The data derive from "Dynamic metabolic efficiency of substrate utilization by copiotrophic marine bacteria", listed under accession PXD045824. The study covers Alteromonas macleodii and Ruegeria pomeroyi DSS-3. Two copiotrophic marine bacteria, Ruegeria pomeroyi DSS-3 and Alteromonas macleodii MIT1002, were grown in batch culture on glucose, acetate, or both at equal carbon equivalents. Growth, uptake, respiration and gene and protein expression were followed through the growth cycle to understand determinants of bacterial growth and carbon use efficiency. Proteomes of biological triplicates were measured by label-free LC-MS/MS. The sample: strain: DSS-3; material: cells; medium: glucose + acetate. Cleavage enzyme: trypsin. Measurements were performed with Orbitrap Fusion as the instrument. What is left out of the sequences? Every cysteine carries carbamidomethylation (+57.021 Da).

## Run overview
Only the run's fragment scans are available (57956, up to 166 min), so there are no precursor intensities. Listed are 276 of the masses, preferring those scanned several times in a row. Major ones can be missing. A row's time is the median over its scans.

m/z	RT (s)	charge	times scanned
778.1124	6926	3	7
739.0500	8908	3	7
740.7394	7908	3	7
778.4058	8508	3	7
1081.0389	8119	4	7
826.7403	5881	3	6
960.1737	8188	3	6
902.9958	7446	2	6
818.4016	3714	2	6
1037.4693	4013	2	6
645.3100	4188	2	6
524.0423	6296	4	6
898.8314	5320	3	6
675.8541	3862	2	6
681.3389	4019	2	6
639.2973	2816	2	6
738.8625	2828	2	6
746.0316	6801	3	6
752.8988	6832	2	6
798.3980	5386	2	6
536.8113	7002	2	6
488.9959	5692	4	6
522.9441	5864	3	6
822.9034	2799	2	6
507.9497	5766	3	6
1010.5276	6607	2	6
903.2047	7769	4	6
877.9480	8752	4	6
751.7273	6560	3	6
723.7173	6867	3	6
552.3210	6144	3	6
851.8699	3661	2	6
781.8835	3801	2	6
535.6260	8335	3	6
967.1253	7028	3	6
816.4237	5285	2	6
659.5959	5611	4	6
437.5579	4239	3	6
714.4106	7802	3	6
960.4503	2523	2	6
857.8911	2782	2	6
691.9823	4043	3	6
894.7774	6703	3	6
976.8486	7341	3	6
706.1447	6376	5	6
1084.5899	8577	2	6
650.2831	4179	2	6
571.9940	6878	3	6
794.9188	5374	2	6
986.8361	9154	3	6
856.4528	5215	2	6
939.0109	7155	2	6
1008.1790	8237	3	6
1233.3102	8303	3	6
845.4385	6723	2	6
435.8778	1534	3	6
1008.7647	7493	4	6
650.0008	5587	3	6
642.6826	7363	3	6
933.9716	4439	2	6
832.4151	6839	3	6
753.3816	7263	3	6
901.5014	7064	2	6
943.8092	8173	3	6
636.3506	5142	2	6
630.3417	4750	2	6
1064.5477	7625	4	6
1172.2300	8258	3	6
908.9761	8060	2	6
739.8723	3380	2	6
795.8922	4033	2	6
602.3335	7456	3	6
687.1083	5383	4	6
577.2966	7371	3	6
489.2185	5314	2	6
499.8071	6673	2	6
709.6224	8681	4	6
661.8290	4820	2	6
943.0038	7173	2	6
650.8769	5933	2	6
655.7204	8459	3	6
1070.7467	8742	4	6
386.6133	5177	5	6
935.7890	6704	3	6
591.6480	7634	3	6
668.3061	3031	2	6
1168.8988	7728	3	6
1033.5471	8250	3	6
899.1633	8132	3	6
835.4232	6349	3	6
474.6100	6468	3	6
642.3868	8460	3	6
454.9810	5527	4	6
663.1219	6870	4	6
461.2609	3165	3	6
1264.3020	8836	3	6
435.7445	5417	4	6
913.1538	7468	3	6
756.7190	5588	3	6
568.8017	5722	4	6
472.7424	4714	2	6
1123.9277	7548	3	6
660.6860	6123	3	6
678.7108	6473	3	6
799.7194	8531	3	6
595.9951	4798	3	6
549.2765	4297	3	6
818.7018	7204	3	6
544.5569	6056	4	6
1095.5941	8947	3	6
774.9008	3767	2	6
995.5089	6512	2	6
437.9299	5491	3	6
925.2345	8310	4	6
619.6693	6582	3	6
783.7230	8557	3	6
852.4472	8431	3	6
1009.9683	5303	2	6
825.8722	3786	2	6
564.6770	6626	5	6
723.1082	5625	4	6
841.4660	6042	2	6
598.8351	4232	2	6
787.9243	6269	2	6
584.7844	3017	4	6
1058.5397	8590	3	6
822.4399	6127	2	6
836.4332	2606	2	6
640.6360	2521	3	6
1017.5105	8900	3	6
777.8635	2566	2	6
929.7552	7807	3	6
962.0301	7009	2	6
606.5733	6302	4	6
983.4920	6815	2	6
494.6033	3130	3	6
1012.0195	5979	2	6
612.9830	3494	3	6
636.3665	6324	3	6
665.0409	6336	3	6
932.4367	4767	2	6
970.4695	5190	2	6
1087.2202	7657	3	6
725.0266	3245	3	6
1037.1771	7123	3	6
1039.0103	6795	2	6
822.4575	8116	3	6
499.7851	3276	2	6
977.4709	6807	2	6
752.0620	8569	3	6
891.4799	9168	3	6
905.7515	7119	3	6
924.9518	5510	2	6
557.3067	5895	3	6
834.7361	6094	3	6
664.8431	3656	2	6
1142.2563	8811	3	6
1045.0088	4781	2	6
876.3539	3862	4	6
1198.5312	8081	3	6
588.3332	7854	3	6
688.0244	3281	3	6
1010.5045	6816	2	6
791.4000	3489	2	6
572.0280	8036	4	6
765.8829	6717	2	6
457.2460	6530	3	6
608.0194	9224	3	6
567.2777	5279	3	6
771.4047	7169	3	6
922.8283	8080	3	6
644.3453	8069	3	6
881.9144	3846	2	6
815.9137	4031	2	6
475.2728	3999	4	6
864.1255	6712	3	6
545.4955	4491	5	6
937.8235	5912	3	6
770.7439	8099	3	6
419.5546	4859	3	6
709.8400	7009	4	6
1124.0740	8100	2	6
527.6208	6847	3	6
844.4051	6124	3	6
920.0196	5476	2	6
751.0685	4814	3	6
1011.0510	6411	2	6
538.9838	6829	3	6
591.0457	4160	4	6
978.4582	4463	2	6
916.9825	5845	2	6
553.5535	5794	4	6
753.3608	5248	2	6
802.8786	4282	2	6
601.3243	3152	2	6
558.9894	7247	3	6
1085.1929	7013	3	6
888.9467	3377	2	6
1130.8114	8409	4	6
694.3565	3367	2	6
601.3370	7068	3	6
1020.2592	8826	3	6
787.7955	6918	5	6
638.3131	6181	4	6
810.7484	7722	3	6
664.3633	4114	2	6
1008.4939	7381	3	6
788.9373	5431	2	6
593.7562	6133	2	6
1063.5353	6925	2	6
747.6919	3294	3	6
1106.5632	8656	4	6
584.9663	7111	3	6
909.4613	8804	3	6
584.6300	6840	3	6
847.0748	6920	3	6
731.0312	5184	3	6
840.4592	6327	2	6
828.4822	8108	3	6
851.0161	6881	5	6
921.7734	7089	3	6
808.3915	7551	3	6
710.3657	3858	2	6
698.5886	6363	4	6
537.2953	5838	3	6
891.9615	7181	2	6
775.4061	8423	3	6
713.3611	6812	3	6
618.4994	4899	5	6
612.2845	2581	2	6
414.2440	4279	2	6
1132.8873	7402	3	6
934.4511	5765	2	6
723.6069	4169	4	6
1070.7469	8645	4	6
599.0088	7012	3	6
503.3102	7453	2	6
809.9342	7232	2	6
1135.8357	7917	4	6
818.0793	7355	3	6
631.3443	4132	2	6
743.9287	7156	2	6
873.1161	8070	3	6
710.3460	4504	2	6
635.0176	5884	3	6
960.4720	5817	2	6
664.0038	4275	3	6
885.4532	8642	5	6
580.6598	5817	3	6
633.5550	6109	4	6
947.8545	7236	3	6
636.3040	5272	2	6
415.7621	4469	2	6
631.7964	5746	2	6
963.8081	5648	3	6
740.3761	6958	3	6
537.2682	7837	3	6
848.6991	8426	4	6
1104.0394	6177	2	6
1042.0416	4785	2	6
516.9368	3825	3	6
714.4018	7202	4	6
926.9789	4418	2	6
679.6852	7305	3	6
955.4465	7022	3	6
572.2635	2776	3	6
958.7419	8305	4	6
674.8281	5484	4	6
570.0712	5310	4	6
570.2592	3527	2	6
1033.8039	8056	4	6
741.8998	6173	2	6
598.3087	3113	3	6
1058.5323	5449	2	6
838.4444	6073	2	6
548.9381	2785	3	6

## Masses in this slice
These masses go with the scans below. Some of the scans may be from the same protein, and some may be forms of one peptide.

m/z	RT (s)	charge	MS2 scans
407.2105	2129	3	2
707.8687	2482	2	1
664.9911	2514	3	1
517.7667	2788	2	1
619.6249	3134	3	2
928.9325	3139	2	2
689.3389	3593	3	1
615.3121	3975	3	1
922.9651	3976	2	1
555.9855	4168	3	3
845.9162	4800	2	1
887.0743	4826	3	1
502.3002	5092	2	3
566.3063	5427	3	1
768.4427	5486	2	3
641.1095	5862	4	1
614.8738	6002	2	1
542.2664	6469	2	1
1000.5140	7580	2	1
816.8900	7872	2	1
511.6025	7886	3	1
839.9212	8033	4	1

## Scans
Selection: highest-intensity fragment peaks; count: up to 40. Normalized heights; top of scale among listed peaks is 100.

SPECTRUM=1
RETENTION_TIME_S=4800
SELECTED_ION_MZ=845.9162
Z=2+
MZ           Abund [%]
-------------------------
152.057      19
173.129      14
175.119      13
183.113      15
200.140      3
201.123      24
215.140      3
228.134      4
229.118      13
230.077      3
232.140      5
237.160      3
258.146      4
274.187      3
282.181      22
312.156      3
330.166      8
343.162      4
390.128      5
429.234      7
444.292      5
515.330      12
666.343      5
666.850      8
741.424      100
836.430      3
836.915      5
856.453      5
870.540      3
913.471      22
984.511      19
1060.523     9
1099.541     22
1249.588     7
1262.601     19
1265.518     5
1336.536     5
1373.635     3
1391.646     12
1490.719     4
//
Peaks accounted for: 173.129 [a2]; 175.119 [y1]; 183.113 [b2-H2O]; 201.123 [b2]; 229.118 [VE internal]; 274.187 [y2]; 282.181 [b3-H2O]; 312.156 [TVE-H2O internal]; 330.166 [TVE internal]; 429.234 [b4]; 444.292 [y4]; 515.330 [y5]; 741.424 [y7]; 836.915 [parent-H2O^2]; 856.453 [y8]; 913.471 [y9]; 984.511 [y10]; 1099.541 [y11]; 1262.601 [y12]; 1373.635 [y13-H2O]; 1391.646 [y13]; 1490.719 [y14]
Hits:
1. VTVEYDAGDPEAGIVR	0.99

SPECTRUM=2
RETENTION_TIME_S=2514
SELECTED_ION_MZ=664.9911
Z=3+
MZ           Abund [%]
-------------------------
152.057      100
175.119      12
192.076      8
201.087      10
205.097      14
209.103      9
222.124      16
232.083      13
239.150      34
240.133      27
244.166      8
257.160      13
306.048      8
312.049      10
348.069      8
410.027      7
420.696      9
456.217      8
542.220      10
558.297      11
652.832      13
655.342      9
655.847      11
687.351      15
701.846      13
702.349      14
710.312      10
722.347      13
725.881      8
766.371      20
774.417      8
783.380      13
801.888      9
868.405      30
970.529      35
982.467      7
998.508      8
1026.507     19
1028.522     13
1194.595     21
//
Peaks accounted for: no assignments
Hits: no reliable match

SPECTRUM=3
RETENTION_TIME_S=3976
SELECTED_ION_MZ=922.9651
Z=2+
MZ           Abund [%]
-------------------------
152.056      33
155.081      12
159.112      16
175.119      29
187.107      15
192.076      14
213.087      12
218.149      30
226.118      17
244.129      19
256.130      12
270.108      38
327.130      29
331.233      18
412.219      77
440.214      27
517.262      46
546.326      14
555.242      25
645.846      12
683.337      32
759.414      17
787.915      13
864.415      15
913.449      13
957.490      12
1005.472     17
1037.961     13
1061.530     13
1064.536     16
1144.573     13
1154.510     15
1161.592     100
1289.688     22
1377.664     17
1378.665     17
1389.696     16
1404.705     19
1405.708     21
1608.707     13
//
Peaks accounted for: 155.081 [b2]; 213.087 [PD internal]; 218.149 [y2]; 244.129 [DK internal]; 270.108 [b3]; 327.130 [b4]; 331.233 [y3]; 412.219 [a5]; 440.214 [b5]; 546.326 [y5]; 555.242 [b6]; 683.337 [b7]; 759.414 [y14^2]; 787.915 [y15^2]; 864.415 [y8]; 913.449 [parent-H2O^2]; 1064.536 [y10]; 1144.573 [y11-NH3]; 1161.592 [y11]; 1289.688 [y12]; 1404.705 [y13]; 1405.708 [y13 isotope]
Hits:
1. GPDGIDKPLSCSASQLAK at M+1	0.99

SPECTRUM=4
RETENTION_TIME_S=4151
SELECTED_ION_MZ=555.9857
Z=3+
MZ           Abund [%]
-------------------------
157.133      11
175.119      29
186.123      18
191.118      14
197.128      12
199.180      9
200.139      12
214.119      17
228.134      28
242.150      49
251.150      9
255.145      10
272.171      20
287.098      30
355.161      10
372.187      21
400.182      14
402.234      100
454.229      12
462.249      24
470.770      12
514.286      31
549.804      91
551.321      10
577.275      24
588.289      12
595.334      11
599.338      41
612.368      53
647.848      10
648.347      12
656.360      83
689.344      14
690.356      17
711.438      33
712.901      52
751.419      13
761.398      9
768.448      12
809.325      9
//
Peaks accounted for: 175.119 [y1]; 186.123 [NV-CO internal]; 200.139 [LN-CO internal]; 214.119 [NV internal]; 228.134 [LN internal]; 242.150 [b3]; 255.145 [y2-NH3]; 272.171 [y2]; 372.187 [NVAS internal]; 470.770 [y9^2]; 514.286 [y10^2]; 549.804 [y11^2]; 551.321 [b6-NH3]; 595.334 [y5-NH3]; 599.338 [y12^2]; 647.848 [y13-NH3^2]; 648.347 [y13-NH3^2 isotope]; 656.360 [y13^2]; 712.901 [y14^2]; 751.419 [y7-NH3]; 768.448 [y7]
Hits:
1. GAILNVASTAGVSPRPR	0.99
Likely co-fragmented peptide: YADKSDEVAIDGMVR, 3+, precursor 556.93. Ions: 462.249 [y4]; 577.275 [y5]; 690.356 [y6]; 761.398 [y7]

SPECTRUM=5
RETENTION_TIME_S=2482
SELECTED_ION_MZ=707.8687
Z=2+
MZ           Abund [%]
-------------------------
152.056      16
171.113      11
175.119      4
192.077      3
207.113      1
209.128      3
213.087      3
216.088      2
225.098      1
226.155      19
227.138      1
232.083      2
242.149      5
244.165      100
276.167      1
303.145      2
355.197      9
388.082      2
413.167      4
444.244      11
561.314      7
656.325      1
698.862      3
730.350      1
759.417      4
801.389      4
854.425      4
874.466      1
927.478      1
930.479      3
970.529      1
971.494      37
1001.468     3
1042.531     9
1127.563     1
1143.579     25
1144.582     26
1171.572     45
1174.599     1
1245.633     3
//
Peaks accounted for: 171.113 [b2]; 213.087 [PD internal]; 226.155 [y2-H2O]; 227.138 [y2-NH3]; 242.149 [b3]; 244.165 [y2]; 355.197 [y3-H2O]; 413.167 [PDAE internal]; 444.244 [y4]; 561.314 [b5]; 656.325 [y6]; 698.862 [parent-H2O^2]; 759.417 [b7]; 854.425 [y8]; 971.494 [b9]; 1042.531 [b10]; 1143.579 [a11]; 1144.582 [a11 isotope]; 1171.572 [b11]
Hits:
1. AVAYRPTPDAEPK	0.99

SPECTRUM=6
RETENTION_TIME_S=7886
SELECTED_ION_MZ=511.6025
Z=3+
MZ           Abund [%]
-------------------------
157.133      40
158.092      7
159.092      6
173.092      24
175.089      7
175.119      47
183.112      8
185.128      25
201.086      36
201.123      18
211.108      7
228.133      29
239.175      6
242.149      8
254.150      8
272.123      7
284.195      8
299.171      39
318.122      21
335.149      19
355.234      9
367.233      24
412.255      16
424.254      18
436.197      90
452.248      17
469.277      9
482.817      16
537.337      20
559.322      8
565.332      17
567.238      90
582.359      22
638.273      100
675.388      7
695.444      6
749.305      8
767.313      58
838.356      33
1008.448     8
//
Peaks accounted for: 157.133 [AL-CO internal]; 158.092 [y1-NH3]; 173.092 [AE-CO internal]; 175.119 [y1]; 185.128 [AL internal]; 201.086 [AE internal]; 211.108 [b2-NH3]; 228.133 [b2]; 242.149 [GLA internal]; 272.123 [AEA internal]; 284.195 [LLG internal]; 299.171 [b3]; 318.122 [y2-NH3]; 335.149 [y2]; 355.234 [ALLG internal]; 412.255 [b4]; 436.197 [y3]; 565.332 [b6-NH3]; 567.238 [y4]; 582.359 [b6]; 638.273 [y5]; 695.444 [b7]; 749.305 [y6-H2O]; 767.313 [y6]; 838.356 [y7]; 1008.448 [y9]
Hits:
1. LNALLGLAEAMTCR	0.99

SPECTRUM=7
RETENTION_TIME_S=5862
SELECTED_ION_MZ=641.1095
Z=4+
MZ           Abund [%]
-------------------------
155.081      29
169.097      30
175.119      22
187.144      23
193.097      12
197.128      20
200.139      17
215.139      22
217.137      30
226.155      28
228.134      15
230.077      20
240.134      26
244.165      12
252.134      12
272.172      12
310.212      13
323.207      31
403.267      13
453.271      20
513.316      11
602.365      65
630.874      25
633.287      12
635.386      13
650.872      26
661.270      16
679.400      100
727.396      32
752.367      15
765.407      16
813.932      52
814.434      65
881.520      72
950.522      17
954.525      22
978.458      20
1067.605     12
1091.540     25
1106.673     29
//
Peaks accounted for: 155.081 [PG internal]; 175.119 [y1]; 217.137 [a2]; 226.155 [PK internal]; 252.134 [PGP internal]; 272.172 [y2]; 323.207 [PPK internal]; 453.271 [y13^3]; 513.316 [y4]; 602.365 [y11^2]; 630.874 [y12^2]; 679.400 [y13^2]; 752.367 [b6]; 881.520 [y8]; 978.458 [b8]; 1091.540 [b9]; 1106.673 [y10]
Hits:
1. MLDTKYPEIIPGPPKPSAILQPR	0.99

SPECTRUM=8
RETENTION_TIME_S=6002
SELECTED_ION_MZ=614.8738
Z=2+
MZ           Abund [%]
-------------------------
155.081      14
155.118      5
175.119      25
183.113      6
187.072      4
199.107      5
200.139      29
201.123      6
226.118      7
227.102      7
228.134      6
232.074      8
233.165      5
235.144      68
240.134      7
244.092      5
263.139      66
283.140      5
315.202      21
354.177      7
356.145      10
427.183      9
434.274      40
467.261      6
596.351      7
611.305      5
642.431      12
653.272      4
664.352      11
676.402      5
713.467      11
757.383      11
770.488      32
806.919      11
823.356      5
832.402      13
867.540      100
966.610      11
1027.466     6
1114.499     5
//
Peaks accounted for: 155.081 [PG internal]; 175.119 [y1]; 226.118 [PGA internal]; 235.144 [a2]; 263.139 [b2]; 283.140 [PGAG internal]; 354.177 [PGAGA internal]; 434.274 [y9^2]; 467.261 [PGAGAI internal]; 642.431 [y6]; 713.467 [y7]; 770.488 [y8]; 867.540 [y9]; 966.610 [y10]
Hits:
1. YVVPGAGAILLR	0.99

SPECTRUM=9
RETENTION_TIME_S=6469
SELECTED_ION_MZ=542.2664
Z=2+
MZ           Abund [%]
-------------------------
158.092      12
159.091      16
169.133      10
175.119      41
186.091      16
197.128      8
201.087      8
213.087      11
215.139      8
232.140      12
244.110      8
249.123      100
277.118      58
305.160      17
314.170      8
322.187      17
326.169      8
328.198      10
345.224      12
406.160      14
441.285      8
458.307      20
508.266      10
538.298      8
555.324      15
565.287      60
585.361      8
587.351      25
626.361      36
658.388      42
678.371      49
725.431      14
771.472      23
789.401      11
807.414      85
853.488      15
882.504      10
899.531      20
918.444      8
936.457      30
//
Peaks accounted for: 158.092 [y1-NH3]; 159.091 [Imm-W]; 175.119 [y1]; 244.110 [GW internal]; 249.123 [a2]; 277.118 [b2]; 305.160 [y2-NH3]; 322.187 [y2]; 406.160 [b3]; 508.266 [y3]; 565.287 [y4]; 678.371 [y5]; 789.401 [y6-H2O]; 807.414 [y6]; 918.444 [y7-H2O]; 936.457 [y7]
Hits:
1. FEELGWFR	0.99
Likely co-fragmented peptide: KGAALNAVQIAELLGR, 3+, precursor 541.99. Ions: 232.140 [y2]; 328.198 [b4]; 345.224 [y3]; 441.285 [b5]; 458.307 [y4]; 555.324 [b6]; 587.351 [y5]; 626.361 [b7]; 658.388 [y6]; 725.431 [b8]; 771.472 [y7]; 853.488 [b9]; 899.531 [y8]

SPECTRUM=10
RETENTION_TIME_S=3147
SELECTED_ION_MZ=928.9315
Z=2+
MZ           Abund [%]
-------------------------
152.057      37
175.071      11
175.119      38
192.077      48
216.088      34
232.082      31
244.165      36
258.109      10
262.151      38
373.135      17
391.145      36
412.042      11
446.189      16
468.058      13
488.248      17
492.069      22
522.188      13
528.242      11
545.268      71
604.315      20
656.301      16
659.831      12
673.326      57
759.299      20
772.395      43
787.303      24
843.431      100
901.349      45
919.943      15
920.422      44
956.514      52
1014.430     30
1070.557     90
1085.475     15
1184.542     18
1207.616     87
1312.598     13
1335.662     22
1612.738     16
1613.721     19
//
Peaks accounted for: 175.071 [b2]; 175.119 [y1]; 258.109 [b3-H2O]; 262.151 [y2]; 373.135 [b4-H2O]; 391.145 [b4]; 488.248 [y4]; 522.188 [b5]; 528.242 [y5-NH3]; 545.268 [y5]; 604.315 [y11^2]; 656.301 [y6-NH3]; 659.831 [y12-NH3^2]; 673.326 [y6]; 772.395 [y7]; 787.303 [b7]; 843.431 [y8]; 901.349 [b8]; 920.422 [parent-NH3^2]; 956.514 [y9]; 1014.430 [b9]; 1070.557 [y10]; 1085.475 [b10]; 1184.542 [b11]; 1207.616 [y11]; 1312.598 [b12]
Hits:
1. SSTDMQHNIAVQGPESR	0.99

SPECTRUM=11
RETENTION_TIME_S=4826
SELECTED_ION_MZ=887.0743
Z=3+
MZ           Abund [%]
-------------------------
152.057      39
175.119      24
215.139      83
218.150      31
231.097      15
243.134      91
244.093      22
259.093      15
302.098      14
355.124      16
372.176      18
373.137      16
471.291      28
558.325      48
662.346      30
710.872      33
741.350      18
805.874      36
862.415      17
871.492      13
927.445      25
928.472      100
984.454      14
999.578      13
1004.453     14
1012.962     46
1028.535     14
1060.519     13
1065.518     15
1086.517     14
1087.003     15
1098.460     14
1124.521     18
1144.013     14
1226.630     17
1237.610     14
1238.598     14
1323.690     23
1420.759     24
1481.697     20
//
Peaks accounted for: no assignments
Hits: none found
A peptide near this m/z would explain some peaks: LEENFGDEIEGSSGQHPGTDSPGVAK, 3+, precursor 886.40. Ions: 218.150 [y2]; 243.134 [b2]; 372.176 [b3]; 471.291 [y5]; 558.325 [y6]; 928.472 [y10]; 1481.697 [y16]

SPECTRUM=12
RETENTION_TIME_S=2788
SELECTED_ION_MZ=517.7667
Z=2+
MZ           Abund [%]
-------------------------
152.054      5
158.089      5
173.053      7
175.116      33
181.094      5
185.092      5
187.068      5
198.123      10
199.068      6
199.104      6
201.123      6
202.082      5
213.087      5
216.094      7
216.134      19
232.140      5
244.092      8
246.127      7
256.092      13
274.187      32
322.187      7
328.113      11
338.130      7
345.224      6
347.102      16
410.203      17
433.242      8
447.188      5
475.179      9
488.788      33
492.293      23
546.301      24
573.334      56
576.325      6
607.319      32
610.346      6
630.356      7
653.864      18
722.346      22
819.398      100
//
Peaks accounted for: 185.092 [PD-CO internal]; 198.123 [b2-H2O]; 199.104 [b2-NH3]; 213.087 [PD internal]; 216.134 [b2]; 232.140 [y2]; 328.113 [PDD internal]; 345.224 [y3]; 410.203 [y7^2]; 475.179 [PDDF internal]; 492.293 [y4]; 607.319 [y5]; 722.346 [y6]; 819.398 [y7]
Hits:
1. SKPDDFIGR	0.99

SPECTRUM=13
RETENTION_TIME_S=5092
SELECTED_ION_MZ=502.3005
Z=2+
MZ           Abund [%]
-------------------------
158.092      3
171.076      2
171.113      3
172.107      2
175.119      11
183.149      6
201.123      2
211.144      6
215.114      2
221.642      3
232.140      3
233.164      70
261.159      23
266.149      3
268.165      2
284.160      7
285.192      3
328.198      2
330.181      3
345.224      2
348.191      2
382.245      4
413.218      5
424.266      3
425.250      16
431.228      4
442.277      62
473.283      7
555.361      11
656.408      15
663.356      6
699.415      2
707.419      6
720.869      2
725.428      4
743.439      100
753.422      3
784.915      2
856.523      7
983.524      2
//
Peaks accounted for: 158.092 [y1-NH3]; 171.113 [LG internal]; 175.119 [y1]; 183.149 [IP-CO internal]; 201.123 [LS internal]; 211.144 [IP internal]; 215.114 [y2-NH3]; 221.642 [y4^2]; 232.140 [y2]; 233.164 [a2]; 261.159 [b2]; 268.165 [PLG internal]; 328.198 [y3-NH3]; 330.181 [b3-H2O]; 345.224 [y3]; 348.191 [b3]; 424.266 [y4-H2O]; 425.250 [y4-NH3]; 431.228 [b4-H2O]; 442.277 [y4]; 555.361 [y5]; 656.408 [y6]; 725.428 [y7-H2O]; 743.439 [y7]; 856.523 [y8]
Hits:
1. FLSTIPLGR	0.99

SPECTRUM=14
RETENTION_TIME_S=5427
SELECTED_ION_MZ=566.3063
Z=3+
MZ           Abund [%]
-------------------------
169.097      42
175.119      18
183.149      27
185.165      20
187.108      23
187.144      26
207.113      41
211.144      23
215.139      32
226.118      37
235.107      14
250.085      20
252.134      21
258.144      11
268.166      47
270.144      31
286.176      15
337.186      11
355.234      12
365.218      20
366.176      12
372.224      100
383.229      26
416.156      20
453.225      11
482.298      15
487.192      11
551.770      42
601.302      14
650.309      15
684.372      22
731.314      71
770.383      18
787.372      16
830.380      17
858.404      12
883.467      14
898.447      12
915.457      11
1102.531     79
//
Peaks accounted for: 183.149 [a2]; 211.144 [b2]; 252.134 [PAT-H2O internal]; 258.144 [y2-NH3]; 268.166 [ATI-H2O internal]; 270.144 [PAT internal]; 286.176 [ATI internal]; 355.234 [a4]; 365.218 [b4-H2O]; 372.224 [y3]; 383.229 [b4]; 416.156 [HYD internal]; 453.225 [PFAH internal]; 482.298 [PATIV internal]; 487.192 [AHYD internal]; 551.770 [y9^2]; 601.302 [y10^2]; 650.309 [y5]; 731.314 [PFAHYD internal]; 787.372 [y6]; 858.404 [y7]; 1102.531 [y9]
Hits:
1. LPATIVPFAHYDPQK	0.99

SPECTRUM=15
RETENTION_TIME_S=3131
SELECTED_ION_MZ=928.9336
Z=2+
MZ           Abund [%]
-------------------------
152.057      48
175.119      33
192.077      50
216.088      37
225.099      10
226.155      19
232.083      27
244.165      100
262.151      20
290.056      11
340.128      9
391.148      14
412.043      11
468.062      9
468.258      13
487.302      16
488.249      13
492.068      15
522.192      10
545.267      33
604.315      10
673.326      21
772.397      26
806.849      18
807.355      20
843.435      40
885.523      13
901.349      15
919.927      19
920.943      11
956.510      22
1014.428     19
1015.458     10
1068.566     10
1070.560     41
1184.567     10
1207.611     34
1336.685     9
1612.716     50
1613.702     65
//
The same precursor as scan 10 and at about the same time. Recurring here: that scan's y5, y6, y7, y8, y9, y10, y11 and y11^2.
Peaks accounted for: 175.119 [y1]; 262.151 [y2]; 391.148 [b4]; 488.249 [y4]; 522.192 [b5]; 545.267 [y5]; 604.315 [y11^2]; 673.326 [y6]; 772.397 [y7]; 843.435 [y8]; 901.349 [b8]; 919.927 [parent-H2O^2]; 956.510 [y9]; 1014.428 [b9]; 1070.560 [y10]; 1207.611 [y11]
Hits:
1. SSTDMQHNIAVQGPESR	0.99

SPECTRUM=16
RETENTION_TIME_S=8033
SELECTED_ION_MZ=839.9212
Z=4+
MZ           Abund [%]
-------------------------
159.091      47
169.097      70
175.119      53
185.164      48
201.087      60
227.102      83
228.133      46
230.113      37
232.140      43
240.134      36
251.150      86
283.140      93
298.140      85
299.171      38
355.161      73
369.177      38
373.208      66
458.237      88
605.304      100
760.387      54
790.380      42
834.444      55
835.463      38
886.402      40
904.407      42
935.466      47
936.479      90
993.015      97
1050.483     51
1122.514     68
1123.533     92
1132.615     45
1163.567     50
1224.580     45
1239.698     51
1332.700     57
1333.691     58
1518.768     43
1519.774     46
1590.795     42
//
Peaks accounted for: no assignments
Hits: no peptide assigned

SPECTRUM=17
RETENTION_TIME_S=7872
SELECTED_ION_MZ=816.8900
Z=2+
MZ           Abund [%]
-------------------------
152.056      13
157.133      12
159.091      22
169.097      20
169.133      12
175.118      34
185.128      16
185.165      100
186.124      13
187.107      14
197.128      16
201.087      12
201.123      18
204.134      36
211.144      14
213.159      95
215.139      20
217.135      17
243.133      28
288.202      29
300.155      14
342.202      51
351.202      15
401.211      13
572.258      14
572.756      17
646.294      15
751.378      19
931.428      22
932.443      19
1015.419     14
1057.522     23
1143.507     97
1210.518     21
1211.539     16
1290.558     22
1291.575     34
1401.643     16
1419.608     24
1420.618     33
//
Peaks accounted for: no assignments
Hits: none found

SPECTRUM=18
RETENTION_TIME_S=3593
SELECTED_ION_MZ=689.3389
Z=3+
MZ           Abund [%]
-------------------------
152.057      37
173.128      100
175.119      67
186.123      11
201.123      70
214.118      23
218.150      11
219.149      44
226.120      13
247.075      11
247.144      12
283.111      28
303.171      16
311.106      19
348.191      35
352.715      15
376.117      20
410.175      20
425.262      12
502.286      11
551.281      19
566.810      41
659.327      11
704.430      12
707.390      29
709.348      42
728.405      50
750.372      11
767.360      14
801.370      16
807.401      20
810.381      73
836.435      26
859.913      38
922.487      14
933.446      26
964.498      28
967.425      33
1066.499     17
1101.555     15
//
Peaks accounted for: 173.128 [a2]; 175.119 [y1]; 201.123 [b2]; 219.149 [FV-CO internal]; 226.120 [GPA internal]; 247.144 [FV internal]; 348.191 [b3]; 425.262 [y3]; 551.281 [y10^2]; 707.390 [y7]; 709.348 [y14^2]; 750.372 [b7]; 801.370 [y16-H2O^2]; 810.381 [y16^2]; 836.435 [y8]; 859.913 [y17^2]; 933.446 [y18^2]; 964.498 [y9]; 1101.555 [y10]
Hits:
1. SLFVSDTGGTHQEGGPAHIR	0.99

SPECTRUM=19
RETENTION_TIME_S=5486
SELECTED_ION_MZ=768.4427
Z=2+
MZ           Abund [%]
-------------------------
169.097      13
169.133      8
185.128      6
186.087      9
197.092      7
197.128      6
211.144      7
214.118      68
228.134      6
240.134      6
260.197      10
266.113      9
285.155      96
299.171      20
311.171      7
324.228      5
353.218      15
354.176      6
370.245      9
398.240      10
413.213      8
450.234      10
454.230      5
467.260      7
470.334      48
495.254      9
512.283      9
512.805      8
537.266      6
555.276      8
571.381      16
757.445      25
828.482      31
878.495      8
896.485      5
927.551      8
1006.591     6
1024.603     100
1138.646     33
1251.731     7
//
Peaks accounted for: 169.133 [PV-CO internal]; 185.128 [AL internal]; 186.087 [NA internal]; 197.092 [b2-NH3]; 197.128 [PV internal]; 211.144 [PL internal]; 214.118 [b2]; 228.134 [LN internal]; 260.197 [y2]; 285.155 [b3]; 299.171 [NAL internal]; 311.171 [NPV internal]; 324.228 [PLL internal]; 370.245 [a4]; 398.240 [b4]; 413.213 [NALN internal]; 454.230 [PVAGE internal]; 470.334 [y4]; 495.254 [b5-NH3]; 512.283 [b5]; 512.805 [y10^2]; 555.276 [PVAGET internal]; 571.381 [y5]; 757.445 [y7]; 828.482 [y8]; 927.551 [y9]; 1006.591 [y10-H2O]; 1024.603 [y10]; 1138.646 [y11]; 1251.731 [y12]
Hits:
1. VNALNPVAGETPLLK	0.99

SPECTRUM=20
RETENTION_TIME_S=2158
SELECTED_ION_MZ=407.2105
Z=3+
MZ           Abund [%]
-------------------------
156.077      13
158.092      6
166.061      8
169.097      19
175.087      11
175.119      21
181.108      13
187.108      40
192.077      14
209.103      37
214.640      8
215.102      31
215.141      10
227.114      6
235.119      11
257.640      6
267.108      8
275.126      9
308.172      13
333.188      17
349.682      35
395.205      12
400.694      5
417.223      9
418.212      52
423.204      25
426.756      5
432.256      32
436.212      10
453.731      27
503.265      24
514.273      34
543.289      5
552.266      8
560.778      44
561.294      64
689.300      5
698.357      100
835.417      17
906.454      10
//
Peaks accounted for: 158.092 [y1-NH3]; 175.119 [y1]; 181.108 [AH-CO internal]; 187.108 [a2]; 209.103 [AH internal]; 215.102 [b2]; 267.108 [HE internal]; 275.126 [HH internal]; 308.172 [VAH internal]; 333.188 [y3]; 349.682 [y6^2]; 418.212 [y7^2]; 432.256 [y4]; 453.731 [y8^2]; 503.265 [y9^2]; 543.289 [y5-H2O]; 552.266 [y10-NH3^2]; 560.778 [y10^2]; 561.294 [y5]; 698.357 [y6]; 835.417 [y7]; 906.454 [y8]
Hits:
1. VDVAHHEVGTR	0.99

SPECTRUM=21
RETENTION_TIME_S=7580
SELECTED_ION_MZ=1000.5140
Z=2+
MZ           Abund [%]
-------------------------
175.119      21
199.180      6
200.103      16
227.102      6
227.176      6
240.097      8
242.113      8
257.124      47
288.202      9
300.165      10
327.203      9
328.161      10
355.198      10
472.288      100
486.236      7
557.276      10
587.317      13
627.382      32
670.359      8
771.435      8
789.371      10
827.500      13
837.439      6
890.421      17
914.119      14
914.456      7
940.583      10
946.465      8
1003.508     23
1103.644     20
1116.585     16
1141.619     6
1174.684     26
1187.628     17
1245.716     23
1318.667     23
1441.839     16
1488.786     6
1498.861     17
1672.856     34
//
Peaks accounted for: 175.119 [y1]; 199.180 [LL-CO internal]; 200.103 [b2]; 227.176 [LL internal]; 240.097 [b3-NH3]; 242.113 [PSG internal]; 257.124 [b3]; 288.202 [y2]; 300.165 [a4]; 328.161 [b4]; 355.198 [PSGL internal]; 472.288 [y4]; 486.236 [PSGLM internal]; 557.276 [PSGLMA internal]; 587.317 [y5]; 789.371 [y7]; 890.421 [y8]; 1003.508 [y9]; 1116.585 [y10]; 1187.628 [y11]; 1318.667 [y12]; 1672.856 [y16]
Hits:
1. AQGAPSGLMALLTSDDPSLR	0.99

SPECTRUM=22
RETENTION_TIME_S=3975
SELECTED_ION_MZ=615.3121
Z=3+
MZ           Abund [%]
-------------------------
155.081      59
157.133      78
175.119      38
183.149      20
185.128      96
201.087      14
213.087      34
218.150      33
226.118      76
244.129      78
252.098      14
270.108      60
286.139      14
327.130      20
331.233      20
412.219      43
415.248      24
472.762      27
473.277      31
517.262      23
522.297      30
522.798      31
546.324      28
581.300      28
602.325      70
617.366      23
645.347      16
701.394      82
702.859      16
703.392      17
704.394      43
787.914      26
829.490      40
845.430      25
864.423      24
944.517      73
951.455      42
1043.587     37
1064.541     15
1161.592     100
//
Peaks accounted for: 155.081 [b2]; 218.150 [y2]; 252.098 [b3-H2O]; 270.108 [b3]; 286.139 [DGI internal]; 327.130 [b4]; 331.233 [y3]; 546.324 [y5]; 581.300 [y11^2]; 617.366 [y6]; 645.347 [y12^2]; 702.859 [y13^2]; 704.394 [y7]; 787.914 [y15^2]; 845.430 [y16^2]; 864.423 [y8]; 951.455 [y9]; 1064.541 [y10]; 1161.592 [y11]
Hits:
1. GPDGIDKPLSCSASQLAK	0.99
Likely co-fragmented peptide: ALVDKVEQVAR, 2+, precursor 614.36. Ions: 175.119 [y1]; 185.128 [b2]; 602.325 [y5]; 701.394 [y6]; 829.490 [y7]; 944.517 [y8]; 1043.587 [y9]

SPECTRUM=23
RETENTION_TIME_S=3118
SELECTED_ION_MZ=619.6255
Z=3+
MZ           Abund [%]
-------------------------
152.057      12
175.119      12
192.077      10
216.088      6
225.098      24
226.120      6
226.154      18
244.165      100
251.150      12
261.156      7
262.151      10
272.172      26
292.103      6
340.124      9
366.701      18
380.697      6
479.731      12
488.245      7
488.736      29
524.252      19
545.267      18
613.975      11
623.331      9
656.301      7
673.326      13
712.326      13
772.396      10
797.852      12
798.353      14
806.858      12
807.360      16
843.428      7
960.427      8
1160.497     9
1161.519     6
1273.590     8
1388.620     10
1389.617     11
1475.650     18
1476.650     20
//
Same neutral mass as scan 15, in a different charge state and at about the same time. The peaks in common include that scan's y1, y2, y4, y5, y6, y7 and y8.
Peaks accounted for: 175.119 [y1]; 262.151 [y2]; 488.245 [y4]; 545.267 [y5]; 656.301 [y6-NH3]; 673.326 [y6]; 772.396 [y7]; 798.353 [b15^2]; 843.428 [y8]
Hits:
1. SSTDMQHNIAVQGPESR	0.90

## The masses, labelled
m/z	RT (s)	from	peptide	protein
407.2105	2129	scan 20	VDVAHHEVGTR	tdm
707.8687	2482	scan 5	AVAYRPTPDAEPK	tdm
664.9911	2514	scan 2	unassigned	-
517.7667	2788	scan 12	SKPDDFIGR	tdm
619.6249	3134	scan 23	SSTDMQHNIAVQGPESR	tdm
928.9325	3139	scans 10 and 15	SSTDMQHNIAVQGPESR	tdm
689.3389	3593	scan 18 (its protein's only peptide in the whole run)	SLFVSDTGGTHQEGGPAHIR	Gluconolactonase, putative (Q5LKY8) (rests on one peptide)
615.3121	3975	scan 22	GPDGIDKPLSCSASQLAK	recQ
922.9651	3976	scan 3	GPDGIDKPLSCSASQLAK at M+1	recQ
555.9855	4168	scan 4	GAILNVASTAGVSPRPR	Oxidoreductase, short chain dehydrogenase/reductase family (Q5LWS2)
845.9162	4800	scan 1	VTVEYDAGDPEAGIVR	Type I secretion target repeat protein (Q5LSY8)
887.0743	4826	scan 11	unassigned	-
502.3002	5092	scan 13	FLSTIPLGR	Oxidoreductase, short chain dehydrogenase/reductase family (Q5LWS2)
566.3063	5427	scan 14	LPATIVPFAHYDPQK	tdm
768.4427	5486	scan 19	VNALNPVAGETPLLK	Oxidoreductase, short chain dehydrogenase/reductase family (Q5LWS2)
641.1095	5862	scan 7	MLDTKYPEIIPGPPKPSAILQPR	tdm
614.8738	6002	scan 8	YVVPGAGAILLR	tdm
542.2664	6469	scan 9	FEELGWFR	tdm
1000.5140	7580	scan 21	AQGAPSGLMALLTSDDPSLR	tdm
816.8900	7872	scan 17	unassigned	-
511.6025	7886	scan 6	LNALLGLAEAMTCR	recQ
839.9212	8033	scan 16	unassigned	-

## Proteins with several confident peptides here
- Scans 3, 6 and 22: 2 peptides of DNA helicase RecQ (recQ, Q5LWQ8). These scans cover residues 360-373 and 626-643 of its 679 residues.
- Scans 4, 13 and 19: 3 peptides of Oxidoreductase, short chain dehydrogenase/reductase family (SPO0128, Q5LWS2). These scans cover residues 135-151, 180-194 and 208-216 of its 251 residues.
- Scans 5, 7, 8, 9, 10, 12, 14, 15, 20, 21 and 23: 9 peptides of Trimethylamine-oxide aldolase (tdm, Q5LT52). These scans cover residues 1-23, 34-45, 83-102, 396-408, 546-562, 578-585, 680-688, 747-757 and 770-784 of its 789 residues.